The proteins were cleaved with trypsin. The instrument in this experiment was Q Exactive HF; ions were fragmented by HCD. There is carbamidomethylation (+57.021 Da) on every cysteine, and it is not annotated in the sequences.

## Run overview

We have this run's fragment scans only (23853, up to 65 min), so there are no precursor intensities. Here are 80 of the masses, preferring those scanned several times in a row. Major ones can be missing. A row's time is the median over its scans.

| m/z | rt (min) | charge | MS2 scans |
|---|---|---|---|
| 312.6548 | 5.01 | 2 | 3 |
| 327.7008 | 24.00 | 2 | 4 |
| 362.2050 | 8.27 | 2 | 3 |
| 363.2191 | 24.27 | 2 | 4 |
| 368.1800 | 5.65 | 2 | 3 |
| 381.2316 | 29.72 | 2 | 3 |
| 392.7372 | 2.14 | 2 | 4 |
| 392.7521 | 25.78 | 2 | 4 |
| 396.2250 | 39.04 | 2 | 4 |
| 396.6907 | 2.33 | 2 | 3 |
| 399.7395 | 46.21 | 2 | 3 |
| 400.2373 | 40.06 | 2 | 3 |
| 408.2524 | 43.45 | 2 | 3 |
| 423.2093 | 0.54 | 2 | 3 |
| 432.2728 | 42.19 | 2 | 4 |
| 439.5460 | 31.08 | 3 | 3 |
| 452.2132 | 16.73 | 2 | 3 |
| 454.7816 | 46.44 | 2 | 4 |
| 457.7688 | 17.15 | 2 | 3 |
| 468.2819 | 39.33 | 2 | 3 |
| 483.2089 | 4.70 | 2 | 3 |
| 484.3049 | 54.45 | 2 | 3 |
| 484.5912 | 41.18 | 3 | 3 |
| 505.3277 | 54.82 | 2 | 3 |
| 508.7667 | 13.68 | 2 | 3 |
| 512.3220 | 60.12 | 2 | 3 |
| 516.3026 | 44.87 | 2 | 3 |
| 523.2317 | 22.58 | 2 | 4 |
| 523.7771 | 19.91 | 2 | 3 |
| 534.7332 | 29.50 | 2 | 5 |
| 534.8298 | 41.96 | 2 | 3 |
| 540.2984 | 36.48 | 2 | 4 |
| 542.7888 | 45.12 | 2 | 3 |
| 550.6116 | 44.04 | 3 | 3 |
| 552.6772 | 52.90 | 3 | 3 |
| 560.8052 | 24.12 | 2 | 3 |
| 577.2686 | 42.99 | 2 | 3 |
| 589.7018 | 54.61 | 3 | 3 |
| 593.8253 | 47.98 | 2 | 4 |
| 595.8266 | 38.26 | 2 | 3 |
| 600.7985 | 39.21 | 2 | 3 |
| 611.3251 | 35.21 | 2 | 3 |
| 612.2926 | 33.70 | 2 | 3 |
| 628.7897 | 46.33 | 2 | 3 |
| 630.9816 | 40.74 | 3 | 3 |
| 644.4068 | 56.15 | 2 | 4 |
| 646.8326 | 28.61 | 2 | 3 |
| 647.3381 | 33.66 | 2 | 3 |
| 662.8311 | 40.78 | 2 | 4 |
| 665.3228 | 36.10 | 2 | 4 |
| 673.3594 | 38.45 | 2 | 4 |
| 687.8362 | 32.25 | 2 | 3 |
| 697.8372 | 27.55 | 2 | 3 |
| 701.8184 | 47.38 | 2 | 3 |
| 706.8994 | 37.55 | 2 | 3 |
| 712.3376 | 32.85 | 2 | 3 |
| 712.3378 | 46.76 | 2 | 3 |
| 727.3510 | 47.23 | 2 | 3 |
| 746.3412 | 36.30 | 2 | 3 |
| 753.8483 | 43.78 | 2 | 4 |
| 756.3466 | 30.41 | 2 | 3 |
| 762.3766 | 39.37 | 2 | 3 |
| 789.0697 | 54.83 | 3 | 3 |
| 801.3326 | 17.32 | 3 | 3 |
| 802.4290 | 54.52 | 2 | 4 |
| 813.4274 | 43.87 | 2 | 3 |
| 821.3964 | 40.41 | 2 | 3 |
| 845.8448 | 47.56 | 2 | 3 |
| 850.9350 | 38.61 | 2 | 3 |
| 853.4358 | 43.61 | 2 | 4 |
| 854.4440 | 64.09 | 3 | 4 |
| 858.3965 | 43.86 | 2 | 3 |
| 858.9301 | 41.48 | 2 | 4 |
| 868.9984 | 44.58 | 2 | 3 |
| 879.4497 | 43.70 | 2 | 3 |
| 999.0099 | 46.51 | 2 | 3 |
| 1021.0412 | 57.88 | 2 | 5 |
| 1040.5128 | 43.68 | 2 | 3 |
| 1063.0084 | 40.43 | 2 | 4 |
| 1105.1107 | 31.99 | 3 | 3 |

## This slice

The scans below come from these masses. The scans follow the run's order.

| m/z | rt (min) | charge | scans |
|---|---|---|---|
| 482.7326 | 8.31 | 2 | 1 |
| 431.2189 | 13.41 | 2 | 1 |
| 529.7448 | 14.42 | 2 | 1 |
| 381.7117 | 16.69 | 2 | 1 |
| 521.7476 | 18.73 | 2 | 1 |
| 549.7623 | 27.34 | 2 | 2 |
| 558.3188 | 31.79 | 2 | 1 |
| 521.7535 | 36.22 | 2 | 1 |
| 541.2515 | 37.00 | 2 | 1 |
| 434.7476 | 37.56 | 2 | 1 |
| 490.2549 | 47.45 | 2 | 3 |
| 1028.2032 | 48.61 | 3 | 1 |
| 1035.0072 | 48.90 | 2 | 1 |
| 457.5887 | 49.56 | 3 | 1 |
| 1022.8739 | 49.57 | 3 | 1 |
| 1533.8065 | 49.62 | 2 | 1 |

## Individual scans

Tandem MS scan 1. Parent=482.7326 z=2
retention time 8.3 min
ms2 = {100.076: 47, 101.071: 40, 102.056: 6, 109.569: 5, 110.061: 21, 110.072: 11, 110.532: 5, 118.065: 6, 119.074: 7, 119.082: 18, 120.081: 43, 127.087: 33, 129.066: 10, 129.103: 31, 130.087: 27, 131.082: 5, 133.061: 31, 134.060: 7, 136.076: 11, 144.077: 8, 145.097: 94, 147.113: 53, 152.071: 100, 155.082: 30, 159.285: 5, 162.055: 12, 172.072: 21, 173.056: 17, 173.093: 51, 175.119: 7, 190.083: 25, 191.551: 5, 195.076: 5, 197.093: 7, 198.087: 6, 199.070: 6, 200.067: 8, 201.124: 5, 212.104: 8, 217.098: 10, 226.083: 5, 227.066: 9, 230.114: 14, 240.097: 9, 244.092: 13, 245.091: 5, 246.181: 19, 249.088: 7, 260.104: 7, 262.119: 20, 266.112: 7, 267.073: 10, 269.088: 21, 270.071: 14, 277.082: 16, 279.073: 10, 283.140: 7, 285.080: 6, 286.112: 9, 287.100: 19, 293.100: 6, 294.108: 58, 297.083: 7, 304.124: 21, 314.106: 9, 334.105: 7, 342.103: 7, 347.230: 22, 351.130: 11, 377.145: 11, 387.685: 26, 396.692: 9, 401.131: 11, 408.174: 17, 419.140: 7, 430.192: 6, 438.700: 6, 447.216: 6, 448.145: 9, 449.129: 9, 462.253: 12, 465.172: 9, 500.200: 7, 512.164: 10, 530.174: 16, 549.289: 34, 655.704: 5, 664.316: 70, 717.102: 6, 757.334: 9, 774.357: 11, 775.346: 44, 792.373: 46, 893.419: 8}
Peptide: ATQDSDTVK
Probability: 99%
Other possibilities: none in contention
Matched peaks: Q immonium at 101.071, y1-18 at 129.103, y1-17 at 130.087, a2 at 145.097, y1 at 147.113, b2-18 at 155.082, b2 at 173.093, y2 at 246.181, b3-18 at 283.140, y3 at 347.230, y7-18^2 at 387.685, y7^2 at 396.692, DSDT internal at 419.140, y8-17^2 at 438.700, y8^2 at 447.216, y4 at 462.253, y5 at 549.289, y6 at 664.316, y7-18 at 774.357, y7-17 at 775.346, y7 at 792.373, y8 at 893.419

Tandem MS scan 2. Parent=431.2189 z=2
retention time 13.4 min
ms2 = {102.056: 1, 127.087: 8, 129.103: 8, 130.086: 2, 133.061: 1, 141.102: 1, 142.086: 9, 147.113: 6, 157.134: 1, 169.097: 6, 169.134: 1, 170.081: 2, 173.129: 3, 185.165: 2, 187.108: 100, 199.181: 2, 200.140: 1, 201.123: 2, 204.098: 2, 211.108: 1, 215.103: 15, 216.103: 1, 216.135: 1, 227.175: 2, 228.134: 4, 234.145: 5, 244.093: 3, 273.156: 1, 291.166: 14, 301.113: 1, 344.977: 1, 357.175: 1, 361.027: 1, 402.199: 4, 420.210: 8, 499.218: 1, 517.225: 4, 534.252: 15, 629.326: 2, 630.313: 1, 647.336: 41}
Peptide: DVLNEGSK
Probability: 99%
Other possibilities: none in contention
Matched peaks: E immonium at 102.056, y1-18 at 129.103, y1-17 at 130.086, y1 at 147.113, a2 at 187.108, LN-28 internal at 200.140, b2 at 215.103, y2-18 at 216.135, LN internal at 228.134, y2 at 234.145, NE internal at 244.093, y3-18 at 273.156, y3 at 291.166, NEG internal at 301.113, LNE internal at 357.175, y4-18 at 402.199, y4 at 420.210, y5-17 at 517.225, y5 at 534.252, y6-18 at 629.326, y6-17 at 630.313, y6 at 647.336

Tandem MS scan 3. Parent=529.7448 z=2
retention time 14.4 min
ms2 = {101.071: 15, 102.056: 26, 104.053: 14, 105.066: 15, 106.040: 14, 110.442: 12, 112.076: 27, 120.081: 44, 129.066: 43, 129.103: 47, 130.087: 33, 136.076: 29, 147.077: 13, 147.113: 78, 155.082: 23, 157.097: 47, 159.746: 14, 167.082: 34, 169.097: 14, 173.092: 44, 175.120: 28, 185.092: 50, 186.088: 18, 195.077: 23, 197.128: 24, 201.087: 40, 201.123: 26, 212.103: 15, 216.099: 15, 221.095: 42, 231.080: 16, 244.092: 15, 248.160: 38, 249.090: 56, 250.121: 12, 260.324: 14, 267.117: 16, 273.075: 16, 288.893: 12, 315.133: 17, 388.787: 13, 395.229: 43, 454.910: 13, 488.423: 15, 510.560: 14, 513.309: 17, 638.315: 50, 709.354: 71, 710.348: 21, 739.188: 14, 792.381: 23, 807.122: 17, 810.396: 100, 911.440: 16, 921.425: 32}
Peptide: M(ox)TTANEFTK
Probability: 99%
Other possibilities: none in contention
Matched peaks: E immonium at 102.056, M immonium at 104.053, F immonium at 120.081, y1-18 at 129.103, y1-17 at 130.087, y1 at 147.113, TA-18 internal at 155.082, TA internal at 173.092, b2-64 at 185.092, AN internal at 186.088, NE-28 internal at 216.099, a2 at 221.095, b2-18 at 231.080, NE internal at 244.092, y2 at 248.160, b2 at 249.090, y3 at 395.229, y5 at 638.315, y6 at 709.354, y7-18 at 792.381, y7 at 810.396, y8 at 911.440

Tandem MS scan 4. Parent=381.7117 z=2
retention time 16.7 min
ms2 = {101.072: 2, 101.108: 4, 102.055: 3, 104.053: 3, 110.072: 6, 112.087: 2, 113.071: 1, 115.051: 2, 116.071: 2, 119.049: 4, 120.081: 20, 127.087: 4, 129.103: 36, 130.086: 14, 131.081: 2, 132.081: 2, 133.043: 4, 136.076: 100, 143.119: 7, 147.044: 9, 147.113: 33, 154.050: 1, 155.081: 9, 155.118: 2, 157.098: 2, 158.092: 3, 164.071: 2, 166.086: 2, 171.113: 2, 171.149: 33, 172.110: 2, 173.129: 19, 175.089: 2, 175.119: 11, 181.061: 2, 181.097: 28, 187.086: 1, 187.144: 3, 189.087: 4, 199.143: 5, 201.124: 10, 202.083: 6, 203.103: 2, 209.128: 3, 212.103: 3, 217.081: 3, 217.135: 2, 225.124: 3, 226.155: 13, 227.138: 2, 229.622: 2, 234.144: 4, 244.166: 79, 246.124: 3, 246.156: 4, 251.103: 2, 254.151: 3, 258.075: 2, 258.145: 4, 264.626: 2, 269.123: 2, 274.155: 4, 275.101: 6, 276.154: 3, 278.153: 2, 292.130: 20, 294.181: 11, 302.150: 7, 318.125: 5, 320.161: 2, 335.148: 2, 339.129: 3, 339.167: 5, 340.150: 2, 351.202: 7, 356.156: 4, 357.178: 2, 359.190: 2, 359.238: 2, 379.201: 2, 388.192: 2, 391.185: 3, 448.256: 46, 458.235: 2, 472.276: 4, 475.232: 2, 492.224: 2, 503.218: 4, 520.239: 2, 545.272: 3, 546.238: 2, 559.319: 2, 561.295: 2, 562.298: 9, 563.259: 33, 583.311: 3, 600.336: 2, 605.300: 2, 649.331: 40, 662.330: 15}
Peptide: ISNPGFK
Probability: 99%
Other possibilities: none in contention
Matched peaks: K immonium at 101.108, F immonium at 120.081, y1-18 at 129.103, y1-17 at 130.086, y1 at 147.113, a2 at 173.129, b2 at 201.124, NPG internal at 269.123, y2 at 294.181, PGF internal at 302.150, y3 at 351.202, SNPG internal at 356.156, y4 at 448.256, y5-17 at 545.272, y5 at 562.298, y6 at 649.331

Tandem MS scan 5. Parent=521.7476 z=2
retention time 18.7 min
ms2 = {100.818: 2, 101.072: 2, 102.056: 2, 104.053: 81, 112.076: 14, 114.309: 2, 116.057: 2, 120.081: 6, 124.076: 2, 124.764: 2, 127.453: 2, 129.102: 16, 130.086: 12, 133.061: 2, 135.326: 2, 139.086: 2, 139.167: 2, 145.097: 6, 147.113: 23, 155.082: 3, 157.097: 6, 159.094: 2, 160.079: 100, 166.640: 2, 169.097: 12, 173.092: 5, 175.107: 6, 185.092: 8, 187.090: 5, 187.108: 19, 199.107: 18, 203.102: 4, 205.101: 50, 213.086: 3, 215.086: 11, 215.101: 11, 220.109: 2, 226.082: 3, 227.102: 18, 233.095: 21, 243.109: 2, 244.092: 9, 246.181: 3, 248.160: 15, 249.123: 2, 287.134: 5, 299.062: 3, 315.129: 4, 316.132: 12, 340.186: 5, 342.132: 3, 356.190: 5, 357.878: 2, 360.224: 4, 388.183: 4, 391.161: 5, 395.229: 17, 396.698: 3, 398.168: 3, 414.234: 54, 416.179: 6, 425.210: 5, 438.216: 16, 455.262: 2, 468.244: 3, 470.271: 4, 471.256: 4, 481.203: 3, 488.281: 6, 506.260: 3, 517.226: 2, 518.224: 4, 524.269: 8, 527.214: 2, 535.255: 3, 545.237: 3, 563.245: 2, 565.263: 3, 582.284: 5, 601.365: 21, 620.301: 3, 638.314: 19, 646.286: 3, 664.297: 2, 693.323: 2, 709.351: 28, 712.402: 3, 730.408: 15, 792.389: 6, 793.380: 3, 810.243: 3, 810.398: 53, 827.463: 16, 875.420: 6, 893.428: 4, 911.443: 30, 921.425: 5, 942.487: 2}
Relative to scan 3, this peptide measures about 15.99 Da lighter. Shared peaks include that scan's y1, y2, y3, y5, y6, y7 and y8. Moved by the same mass: that scan's b2 to 233.095.
Peptide: MTTANEFTK
Probability: 99%
Other possibilities: none in contention
Matched peaks: E immonium at 102.056, M immonium at 104.053, F immonium at 120.081, y1-18 at 129.102, y1-17 at 130.086, TA-28 internal at 145.097, y1 at 147.113, TA-18 internal at 155.082, TA internal at 173.092, TT-28 internal at 175.107, TT-18 internal at 185.092, TT internal at 203.102, a2 at 205.101, b2-18 at 215.086, NE-18 internal at 226.082, b2 at 233.095, NE internal at 244.092, y2 at 248.160, FT internal at 249.123, TAN internal at 287.134, ANE internal at 315.129, b3-18 at 316.132, TTAN internal at 388.183, NEF internal at 391.161, y3 at 395.229, y7-18^2 at 396.698, TANE internal at 416.179, y4-18 at 506.260, y4 at 524.269, y5-18 at 620.301, y5 at 638.314, y6 at 709.351, y7-18 at 792.389, y7 at 810.398, y8-18 at 893.428, y8 at 911.443

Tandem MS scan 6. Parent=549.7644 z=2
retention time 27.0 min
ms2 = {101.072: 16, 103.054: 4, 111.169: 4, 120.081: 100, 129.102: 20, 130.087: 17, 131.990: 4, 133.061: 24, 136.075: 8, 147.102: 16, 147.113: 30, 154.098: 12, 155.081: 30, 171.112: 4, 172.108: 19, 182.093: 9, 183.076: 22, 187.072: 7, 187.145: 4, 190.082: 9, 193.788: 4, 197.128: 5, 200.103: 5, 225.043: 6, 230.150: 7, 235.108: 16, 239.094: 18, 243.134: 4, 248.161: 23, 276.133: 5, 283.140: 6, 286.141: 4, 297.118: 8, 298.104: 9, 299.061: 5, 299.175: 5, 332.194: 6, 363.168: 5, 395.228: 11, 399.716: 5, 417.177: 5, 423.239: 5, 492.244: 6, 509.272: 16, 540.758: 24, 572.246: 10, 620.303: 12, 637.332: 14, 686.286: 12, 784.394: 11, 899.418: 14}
Peptide: QADFQNFTK
Probability: 99%
Other possibilities: none in contention
Matched peaks: a1 at 101.072, F immonium at 120.081, y1-18 at 129.102, y1-17 at 130.087, y1 at 147.113, a2 at 172.108, b2-18 at 182.093, b2-17 at 183.076, AD internal at 187.072, b2 at 200.103, y2-18 at 230.150, y2 at 248.161, FQ internal at 276.133, b3-18 at 297.118, b3-17 at 298.104, NFT internal at 363.168, y3 at 395.228, y4-17 at 492.244, y4 at 509.272, parent-18^2 at 540.758, b5-18 at 572.246, y5-17 at 620.303, y5 at 637.332, b6-18 at 686.286, y6 at 784.394, y7 at 899.418

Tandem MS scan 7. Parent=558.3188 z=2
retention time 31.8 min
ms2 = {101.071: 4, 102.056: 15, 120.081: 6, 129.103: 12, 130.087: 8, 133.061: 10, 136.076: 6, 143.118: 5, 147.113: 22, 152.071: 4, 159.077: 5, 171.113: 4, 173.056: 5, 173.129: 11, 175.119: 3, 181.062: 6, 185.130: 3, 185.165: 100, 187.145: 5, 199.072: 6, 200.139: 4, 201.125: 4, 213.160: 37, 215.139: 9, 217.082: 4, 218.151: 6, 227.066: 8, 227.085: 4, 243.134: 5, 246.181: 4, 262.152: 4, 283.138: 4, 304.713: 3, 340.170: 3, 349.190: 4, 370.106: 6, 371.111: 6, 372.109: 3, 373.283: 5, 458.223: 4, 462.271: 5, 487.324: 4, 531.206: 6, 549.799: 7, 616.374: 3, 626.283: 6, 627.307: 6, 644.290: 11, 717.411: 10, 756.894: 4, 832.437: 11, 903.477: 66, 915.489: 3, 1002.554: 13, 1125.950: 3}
Peptide: IVADTENLLK
Probability: 99%
Other possibilities: none in contention
Matched peaks: E immonium at 102.056, y1-18 at 129.103, y1-17 at 130.087, VA-28 internal at 143.118, y1 at 147.113, VA internal at 171.113, a2 at 185.165, DT-18 internal at 199.072, b2 at 213.160, DT internal at 217.082, y3 at 373.283, TENL internal at 458.223, y4 at 487.324, parent-17^2 at 549.799, y5 at 616.374, y6 at 717.411, y7 at 832.437, y8 at 903.477, y9 at 1002.554

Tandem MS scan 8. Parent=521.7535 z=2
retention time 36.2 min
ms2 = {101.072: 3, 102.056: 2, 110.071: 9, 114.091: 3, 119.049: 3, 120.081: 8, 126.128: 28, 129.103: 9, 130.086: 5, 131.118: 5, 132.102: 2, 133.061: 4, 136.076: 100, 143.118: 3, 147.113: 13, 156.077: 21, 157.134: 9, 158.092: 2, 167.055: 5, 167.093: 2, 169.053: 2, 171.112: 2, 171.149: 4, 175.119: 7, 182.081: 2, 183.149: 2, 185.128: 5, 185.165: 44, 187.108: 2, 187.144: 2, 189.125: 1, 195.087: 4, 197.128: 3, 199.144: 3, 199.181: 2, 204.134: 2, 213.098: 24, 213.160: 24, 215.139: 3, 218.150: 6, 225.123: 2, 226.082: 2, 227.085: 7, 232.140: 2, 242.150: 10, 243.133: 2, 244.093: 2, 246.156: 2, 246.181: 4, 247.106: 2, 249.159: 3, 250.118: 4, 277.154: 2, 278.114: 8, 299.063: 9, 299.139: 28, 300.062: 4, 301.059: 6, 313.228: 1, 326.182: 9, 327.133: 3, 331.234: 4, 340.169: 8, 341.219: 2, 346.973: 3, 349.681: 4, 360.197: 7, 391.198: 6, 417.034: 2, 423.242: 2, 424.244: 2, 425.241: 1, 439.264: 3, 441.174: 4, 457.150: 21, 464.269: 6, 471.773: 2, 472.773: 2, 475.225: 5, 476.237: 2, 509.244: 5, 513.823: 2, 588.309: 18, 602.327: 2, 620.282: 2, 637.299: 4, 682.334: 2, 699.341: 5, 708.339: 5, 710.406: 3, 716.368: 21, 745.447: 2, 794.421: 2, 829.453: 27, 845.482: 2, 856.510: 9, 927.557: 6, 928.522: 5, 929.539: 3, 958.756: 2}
Peptide: not identified

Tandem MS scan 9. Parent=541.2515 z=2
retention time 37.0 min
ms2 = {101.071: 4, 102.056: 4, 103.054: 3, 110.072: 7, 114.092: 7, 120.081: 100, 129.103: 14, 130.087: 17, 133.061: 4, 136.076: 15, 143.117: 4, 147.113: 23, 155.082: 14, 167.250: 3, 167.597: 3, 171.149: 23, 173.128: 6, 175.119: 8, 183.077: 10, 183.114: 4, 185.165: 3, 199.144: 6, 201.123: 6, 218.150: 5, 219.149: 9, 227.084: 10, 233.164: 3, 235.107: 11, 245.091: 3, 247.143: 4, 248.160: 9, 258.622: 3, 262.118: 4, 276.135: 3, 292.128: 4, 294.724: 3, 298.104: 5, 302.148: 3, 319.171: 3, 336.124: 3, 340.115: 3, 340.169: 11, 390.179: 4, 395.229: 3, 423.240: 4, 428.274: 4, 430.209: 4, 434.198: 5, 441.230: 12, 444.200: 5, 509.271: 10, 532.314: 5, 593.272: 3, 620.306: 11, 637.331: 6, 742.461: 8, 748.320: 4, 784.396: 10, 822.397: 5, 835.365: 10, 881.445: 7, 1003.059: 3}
Against scan 6, the neutral mass is about 17.03 Da lighter. The peaks in common include that scan's y1, y2, y3, y4, y5 and y6. Moved by the same mass: scan 6's b2 to 183.077.
Peptide: (pyro)-QADFQNFTK
Probability: 99%
Other possibilities: none in contention
Matched peaks: Q immonium at 101.071, F immonium at 120.081, y1-18 at 129.103, y1-17 at 130.087, y1 at 147.113, a2 at 155.082, b2 at 183.077, y2 at 248.160, NF internal at 262.118, FQ internal at 276.135, b3 at 298.104, y5^2 at 319.171, FQN internal at 390.179, y3 at 395.229, y4 at 509.271, y5-17 at 620.306, y5 at 637.331, y6 at 784.396

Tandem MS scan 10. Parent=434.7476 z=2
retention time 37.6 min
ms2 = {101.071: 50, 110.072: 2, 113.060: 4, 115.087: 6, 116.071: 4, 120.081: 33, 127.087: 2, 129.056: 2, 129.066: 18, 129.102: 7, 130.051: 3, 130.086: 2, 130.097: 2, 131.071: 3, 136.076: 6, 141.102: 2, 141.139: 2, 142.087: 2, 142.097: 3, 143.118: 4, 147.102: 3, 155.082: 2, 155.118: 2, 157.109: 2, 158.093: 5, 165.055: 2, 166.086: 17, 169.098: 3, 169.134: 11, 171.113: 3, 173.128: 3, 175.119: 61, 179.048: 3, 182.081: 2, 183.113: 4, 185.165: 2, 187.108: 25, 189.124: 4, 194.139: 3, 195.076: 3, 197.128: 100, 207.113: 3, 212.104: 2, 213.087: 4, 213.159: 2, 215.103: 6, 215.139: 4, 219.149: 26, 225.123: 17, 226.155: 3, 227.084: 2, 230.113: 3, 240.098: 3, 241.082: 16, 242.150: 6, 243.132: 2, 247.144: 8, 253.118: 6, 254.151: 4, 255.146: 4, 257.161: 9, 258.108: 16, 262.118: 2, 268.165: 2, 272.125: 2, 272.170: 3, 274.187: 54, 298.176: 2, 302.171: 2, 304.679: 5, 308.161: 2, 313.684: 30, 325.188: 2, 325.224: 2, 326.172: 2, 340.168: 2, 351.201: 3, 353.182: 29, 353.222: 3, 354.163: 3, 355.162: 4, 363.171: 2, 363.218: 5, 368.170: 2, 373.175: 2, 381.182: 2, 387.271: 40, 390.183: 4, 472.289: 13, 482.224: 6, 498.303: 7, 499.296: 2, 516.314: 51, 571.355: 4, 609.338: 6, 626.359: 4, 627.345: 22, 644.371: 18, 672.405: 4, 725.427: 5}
Peptide: (pyro)-QIQEIVR
Probability: 98%
Other possibilities: none in contention
Matched peaks: Q immonium at 101.071, y1-18 at 157.109, y1-17 at 158.093, y1 at 175.119, IV-28 internal at 185.165, a2 at 197.128, b2-18 at 207.113, IV internal at 213.159, EI-28 internal at 215.139, b2 at 225.123, QE-28 internal at 230.113, QE-18 internal at 240.098, IQ internal at 242.150, EI internal at 243.132, y2-17 at 257.161, QE internal at 258.108, y2 at 274.187, y5-18^2 at 313.684, a3 at 325.188, b3 at 353.182, y3 at 387.271, b4 at 482.224, y4-18 at 498.303, y4 at 516.314, y5-18 at 626.359, y5-17 at 627.345, y5 at 644.371

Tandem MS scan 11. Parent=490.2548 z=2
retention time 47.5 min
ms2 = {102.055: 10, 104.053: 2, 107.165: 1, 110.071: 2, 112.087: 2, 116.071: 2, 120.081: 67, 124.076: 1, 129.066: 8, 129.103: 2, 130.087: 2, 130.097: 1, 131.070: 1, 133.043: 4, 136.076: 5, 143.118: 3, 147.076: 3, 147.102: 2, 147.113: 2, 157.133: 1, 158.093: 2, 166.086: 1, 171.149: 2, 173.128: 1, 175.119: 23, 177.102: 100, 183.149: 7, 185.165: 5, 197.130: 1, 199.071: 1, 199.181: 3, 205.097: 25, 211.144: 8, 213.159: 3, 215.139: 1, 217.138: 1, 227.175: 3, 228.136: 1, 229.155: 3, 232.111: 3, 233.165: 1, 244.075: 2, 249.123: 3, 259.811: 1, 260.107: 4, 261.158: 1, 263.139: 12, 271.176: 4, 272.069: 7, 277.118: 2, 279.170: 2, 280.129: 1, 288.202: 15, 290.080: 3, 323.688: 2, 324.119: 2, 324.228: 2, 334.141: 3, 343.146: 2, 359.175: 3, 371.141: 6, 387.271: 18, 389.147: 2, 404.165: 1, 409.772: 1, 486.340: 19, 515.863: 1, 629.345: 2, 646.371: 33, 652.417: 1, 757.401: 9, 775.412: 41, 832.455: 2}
Peptide: GFECVVLR
Probability: 99%
Other possibilities: none in contention
Matched peaks: E immonium at 102.055, R-17 immonium at 112.087, F immonium at 120.081, C(cam) immonium at 133.043, y1-17 at 158.093, y1 at 175.119, a2 at 177.102, VL-28 internal at 185.165, b2 at 205.097, VL internal at 213.159, CV-28 internal at 232.111, FE-28 internal at 249.123, CV internal at 260.107, y2-17 at 271.176, EC-18 internal at 272.069, FE internal at 277.118, y2 at 288.202, EC internal at 290.080, y5^2 at 323.688, b3 at 334.141, CVV internal at 359.175, ECV-18 internal at 371.141, y3 at 387.271, ECV internal at 389.147, y4 at 486.340, y5-17 at 629.345, y5 at 646.371, y6-18 at 757.401, y6 at 775.412

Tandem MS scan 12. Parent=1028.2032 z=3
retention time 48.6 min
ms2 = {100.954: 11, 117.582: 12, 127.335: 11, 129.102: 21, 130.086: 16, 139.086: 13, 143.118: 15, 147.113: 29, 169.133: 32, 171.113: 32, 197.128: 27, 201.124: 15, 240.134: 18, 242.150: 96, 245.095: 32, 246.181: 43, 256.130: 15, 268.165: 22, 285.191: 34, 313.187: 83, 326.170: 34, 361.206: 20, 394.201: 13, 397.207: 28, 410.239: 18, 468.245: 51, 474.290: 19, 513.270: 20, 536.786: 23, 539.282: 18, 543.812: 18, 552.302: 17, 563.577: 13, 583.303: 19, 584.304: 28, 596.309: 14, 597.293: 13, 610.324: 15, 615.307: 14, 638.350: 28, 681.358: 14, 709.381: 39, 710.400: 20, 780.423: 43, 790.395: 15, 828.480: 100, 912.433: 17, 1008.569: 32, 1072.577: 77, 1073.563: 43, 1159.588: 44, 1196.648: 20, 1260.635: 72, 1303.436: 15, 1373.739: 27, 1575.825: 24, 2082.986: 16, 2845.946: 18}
Peptide: VAAAPVEAAPAATATTGGTTITSPM(ox)PGSILDVK
Probability: 99%
Other possibilities: none in contention
Matched peaks: y1-18 at 129.102, y1-17 at 130.086, a2 at 143.118, y1 at 147.113, PV-28 internal at 169.133, b2 at 171.113, PV internal at 197.128, SI internal at 201.124, AAP internal at 240.134, b3 at 242.150, PM(ox) internal at 245.095, y2 at 246.181, APV internal at 268.165, a4 at 285.191, b4 at 313.187, PVE internal at 326.170, y3 at 361.206, APVE internal at 397.207, b5 at 410.239, PVEAA internal at 468.245, y4 at 474.290, y10^2 at 536.786, PGSILD internal at 583.303, b7 at 638.350, b8 at 709.381, b9 at 780.423, y8 at 828.480, y10-64 at 1008.569, y10 at 1072.577, y11 at 1159.588, y12-64 at 1196.648, y12 at 1260.635, y13 at 1373.739, y15 at 1575.825

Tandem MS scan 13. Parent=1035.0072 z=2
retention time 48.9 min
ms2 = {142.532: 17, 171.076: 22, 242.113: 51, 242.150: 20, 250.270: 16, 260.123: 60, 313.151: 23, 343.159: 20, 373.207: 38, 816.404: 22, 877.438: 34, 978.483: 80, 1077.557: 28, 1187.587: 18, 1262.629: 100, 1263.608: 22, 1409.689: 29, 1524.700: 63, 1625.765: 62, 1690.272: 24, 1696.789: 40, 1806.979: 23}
Peptide: STALATDFGQVTNETSGTIR
Probability: 90%
Other possibilities: none in contention
Matched peaks: b2-18 at 171.076, b3-18 at 242.113, b3 at 260.123, b4 at 373.207, y8 at 877.438, y9 at 978.483, y10 at 1077.557, y11-18 at 1187.587, y12 at 1262.629, y13 at 1409.689, y14 at 1524.700, y15 at 1625.765, y16 at 1696.789

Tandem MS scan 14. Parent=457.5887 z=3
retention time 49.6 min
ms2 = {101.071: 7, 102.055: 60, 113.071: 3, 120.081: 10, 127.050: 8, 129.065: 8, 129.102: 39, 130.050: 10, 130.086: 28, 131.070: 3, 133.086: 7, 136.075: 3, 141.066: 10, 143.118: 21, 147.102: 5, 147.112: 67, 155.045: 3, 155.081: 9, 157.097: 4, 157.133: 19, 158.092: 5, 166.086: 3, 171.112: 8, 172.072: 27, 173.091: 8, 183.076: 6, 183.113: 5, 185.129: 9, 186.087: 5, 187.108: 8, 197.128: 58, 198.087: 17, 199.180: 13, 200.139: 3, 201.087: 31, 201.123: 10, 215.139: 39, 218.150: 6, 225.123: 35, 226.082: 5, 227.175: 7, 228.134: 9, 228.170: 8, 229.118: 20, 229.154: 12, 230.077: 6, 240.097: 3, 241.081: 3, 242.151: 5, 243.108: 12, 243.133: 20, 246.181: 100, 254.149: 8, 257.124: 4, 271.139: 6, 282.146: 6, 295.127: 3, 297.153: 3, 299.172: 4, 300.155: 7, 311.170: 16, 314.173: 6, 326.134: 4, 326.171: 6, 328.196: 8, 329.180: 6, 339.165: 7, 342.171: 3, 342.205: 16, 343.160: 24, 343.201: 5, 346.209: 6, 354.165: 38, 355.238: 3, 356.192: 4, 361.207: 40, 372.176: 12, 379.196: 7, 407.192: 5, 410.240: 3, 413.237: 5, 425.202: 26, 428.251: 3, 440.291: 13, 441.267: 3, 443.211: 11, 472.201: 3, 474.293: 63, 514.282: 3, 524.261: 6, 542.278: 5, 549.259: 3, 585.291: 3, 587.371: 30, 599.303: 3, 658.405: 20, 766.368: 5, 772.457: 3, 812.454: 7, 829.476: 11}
Peptide: ELEAVGNALIDVK
Probability: 99%
Other possibilities: none in contention
Matched peaks: a1 at 102.055, y1-18 at 129.102, y1-17 at 130.086, AV-28 internal at 143.118, y1 at 147.112, VG internal at 157.097, AL-28 internal at 157.133, NA-28 internal at 158.092, AV internal at 171.112, GN internal at 172.072, EA-28 internal at 173.091, EA-18 internal at 183.076, AL internal at 185.129, NA internal at 186.087, LI-28 internal at 199.180, EA internal at 201.087, ID-28 internal at 201.123, a2 at 215.139, b2-18 at 225.123, LI internal at 227.175, AVG internal at 228.134, y2-18 at 228.170, ID internal at 229.118, y2-17 at 229.154, GNA internal at 243.108, b2 at 243.133, y2 at 246.181, VGN internal at 271.139, EAV-18 internal at 282.146, NAL internal at 299.172, EAV internal at 300.155, LEA internal at 314.173, y3-18 at 343.201, b3-18 at 354.165, GNAL internal at 356.192, y3 at 361.207, b3 at 372.176, LEAV internal at 413.237, b4-18 at 425.202, LIDV internal at 441.267, b4 at 443.211, y4 at 474.293, a5 at 514.282, b5 at 542.278, y5 at 587.371, b6 at 599.303, y6 at 658.405, b8-18 at 766.368, y7 at 772.457, y8-17 at 812.454, y8 at 829.476

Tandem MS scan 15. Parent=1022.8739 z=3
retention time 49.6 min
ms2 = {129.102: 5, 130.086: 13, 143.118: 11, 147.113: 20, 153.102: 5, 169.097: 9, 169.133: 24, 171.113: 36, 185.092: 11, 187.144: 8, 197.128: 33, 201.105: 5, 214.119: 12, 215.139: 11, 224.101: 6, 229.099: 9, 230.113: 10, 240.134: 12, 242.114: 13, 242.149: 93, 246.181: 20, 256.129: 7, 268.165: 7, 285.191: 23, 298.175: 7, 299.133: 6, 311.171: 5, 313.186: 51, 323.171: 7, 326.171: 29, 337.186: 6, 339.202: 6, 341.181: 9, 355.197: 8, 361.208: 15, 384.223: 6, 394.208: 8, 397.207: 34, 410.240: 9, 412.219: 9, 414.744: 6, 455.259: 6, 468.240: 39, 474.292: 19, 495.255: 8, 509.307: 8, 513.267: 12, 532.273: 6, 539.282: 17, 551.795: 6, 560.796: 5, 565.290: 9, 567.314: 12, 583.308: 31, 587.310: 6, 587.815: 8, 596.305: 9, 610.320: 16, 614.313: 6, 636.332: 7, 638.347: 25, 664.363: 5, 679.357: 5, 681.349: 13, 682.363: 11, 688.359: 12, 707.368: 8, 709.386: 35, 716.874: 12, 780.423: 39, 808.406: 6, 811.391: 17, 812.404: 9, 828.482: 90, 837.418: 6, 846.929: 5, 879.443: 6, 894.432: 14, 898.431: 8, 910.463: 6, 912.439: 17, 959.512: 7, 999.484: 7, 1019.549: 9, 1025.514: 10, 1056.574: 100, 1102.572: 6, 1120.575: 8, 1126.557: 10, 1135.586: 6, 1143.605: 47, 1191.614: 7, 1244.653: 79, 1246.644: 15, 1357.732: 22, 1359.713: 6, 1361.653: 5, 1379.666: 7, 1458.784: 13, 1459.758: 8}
Relative to scan 12, the neutral mass is about 15.99 Da lighter. Recurring here: that scan's b7, b8, b9, y1, y2, y3, y4 and y8. Shifted by that mass: that scan's y10 to 1056.574, y11 to 1143.605, y12 to 1244.653, y13 to 1357.732.
Peptide: VAAAPVEAAPAATATTGGTTITSPMPGSILDVK
Probability: 99%
Other possibilities: none in contention
Matched peaks: y1-18 at 129.102, y1-17 at 130.086, a2 at 143.118, y1 at 147.113, b2-18 at 153.102, AP internal at 169.097, PV-28 internal at 169.133, b2 at 171.113, SP internal at 185.092, TI-28 internal at 187.144, PV internal at 197.128, PM-28 internal at 201.105, AAA internal at 214.119, TI internal at 215.139, PGS-18 internal at 224.101, PM internal at 229.099, AAP internal at 240.134, PGS internal at 242.114, b3 at 242.149, y2 at 246.181, APV internal at 268.165, a4 at 285.191, AAAP internal at 311.171, b4 at 313.186, PVE internal at 326.171, AAPV internal at 339.202, PAAT internal at 341.181, PGSI internal at 355.197, y3 at 361.208, APVE internal at 397.207, b5 at 410.240, PAATA internal at 412.219, y8^2 at 414.744, y4 at 474.292, b6 at 509.307, PAATAT internal at 513.267, PGSILD internal at 583.308, y12-17^2 at 614.313, b7 at 638.347, b8 at 709.386, b9 at 780.423, y8 at 828.482, y18-17^2 at 879.443, b12 at 1019.549, y10 at 1056.574, y24-17^2 at 1135.586, y11 at 1143.605, y12 at 1244.653, y13 at 1357.732, y14 at 1458.784

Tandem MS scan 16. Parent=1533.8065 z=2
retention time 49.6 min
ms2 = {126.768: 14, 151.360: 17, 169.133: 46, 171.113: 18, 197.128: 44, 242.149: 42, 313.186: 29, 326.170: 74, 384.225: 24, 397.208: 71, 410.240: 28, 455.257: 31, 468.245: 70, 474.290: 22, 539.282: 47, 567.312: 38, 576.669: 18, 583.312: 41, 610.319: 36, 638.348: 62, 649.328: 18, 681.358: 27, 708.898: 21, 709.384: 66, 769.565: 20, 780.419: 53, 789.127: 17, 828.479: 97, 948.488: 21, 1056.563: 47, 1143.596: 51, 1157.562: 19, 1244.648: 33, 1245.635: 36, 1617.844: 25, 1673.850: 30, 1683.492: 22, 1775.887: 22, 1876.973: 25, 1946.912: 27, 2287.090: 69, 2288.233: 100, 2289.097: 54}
The same neutral mass as scan 15, in a different charge state and at about the same time. Recurring here: scan 15's b7, b8, b9, y4, y8, y10, y11 and y12.
Peptide: VAAAPVEAAPAATATTGGTTITSPMPGSILDVK
Probability: 90%
Other possibilities: none in contention
Matched peaks: b2 at 171.113, b3 at 242.149, b4 at 313.186, PVE internal at 326.170, APVE internal at 397.208, b5 at 410.240, PVEAA internal at 468.245, y4 at 474.290, b7 at 638.348, b8 at 709.384, b9 at 780.419, y8 at 828.479, y10 at 1056.563, y11 at 1143.596, y12 at 1244.648, y17 at 1673.850

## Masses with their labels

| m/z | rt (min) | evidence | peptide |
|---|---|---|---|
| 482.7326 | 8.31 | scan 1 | ATQDSDTVK |
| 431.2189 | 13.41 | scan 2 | DVLNEGSK |
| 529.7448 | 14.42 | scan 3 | M(ox)TTANEFTK |
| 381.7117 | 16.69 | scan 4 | ISNPGFK |
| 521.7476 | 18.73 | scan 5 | MTTANEFTK |
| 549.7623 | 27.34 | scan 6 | QADFQNFTK |
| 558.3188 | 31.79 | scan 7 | IVADTENLLK |
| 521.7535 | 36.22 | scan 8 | not assigned |
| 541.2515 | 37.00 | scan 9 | (pyro)-QADFQNFTK |
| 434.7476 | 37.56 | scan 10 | (pyro)-QIQEIVR |
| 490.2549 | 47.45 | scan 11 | GFECVVLR |
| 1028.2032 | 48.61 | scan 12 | VAAAPVEAAPAATATTGGTTITSPM(ox)PGSILDVK |
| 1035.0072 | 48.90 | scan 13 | STALATDFGQVTNETSGTIR |
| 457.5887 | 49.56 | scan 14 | ELEAVGNALIDVK |
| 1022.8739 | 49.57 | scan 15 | VAAAPVEAAPAATATTGGTTITSPMPGSILDVK |
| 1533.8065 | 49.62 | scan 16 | VAAAPVEAAPAATATTGGTTITSPMPGSILDVK |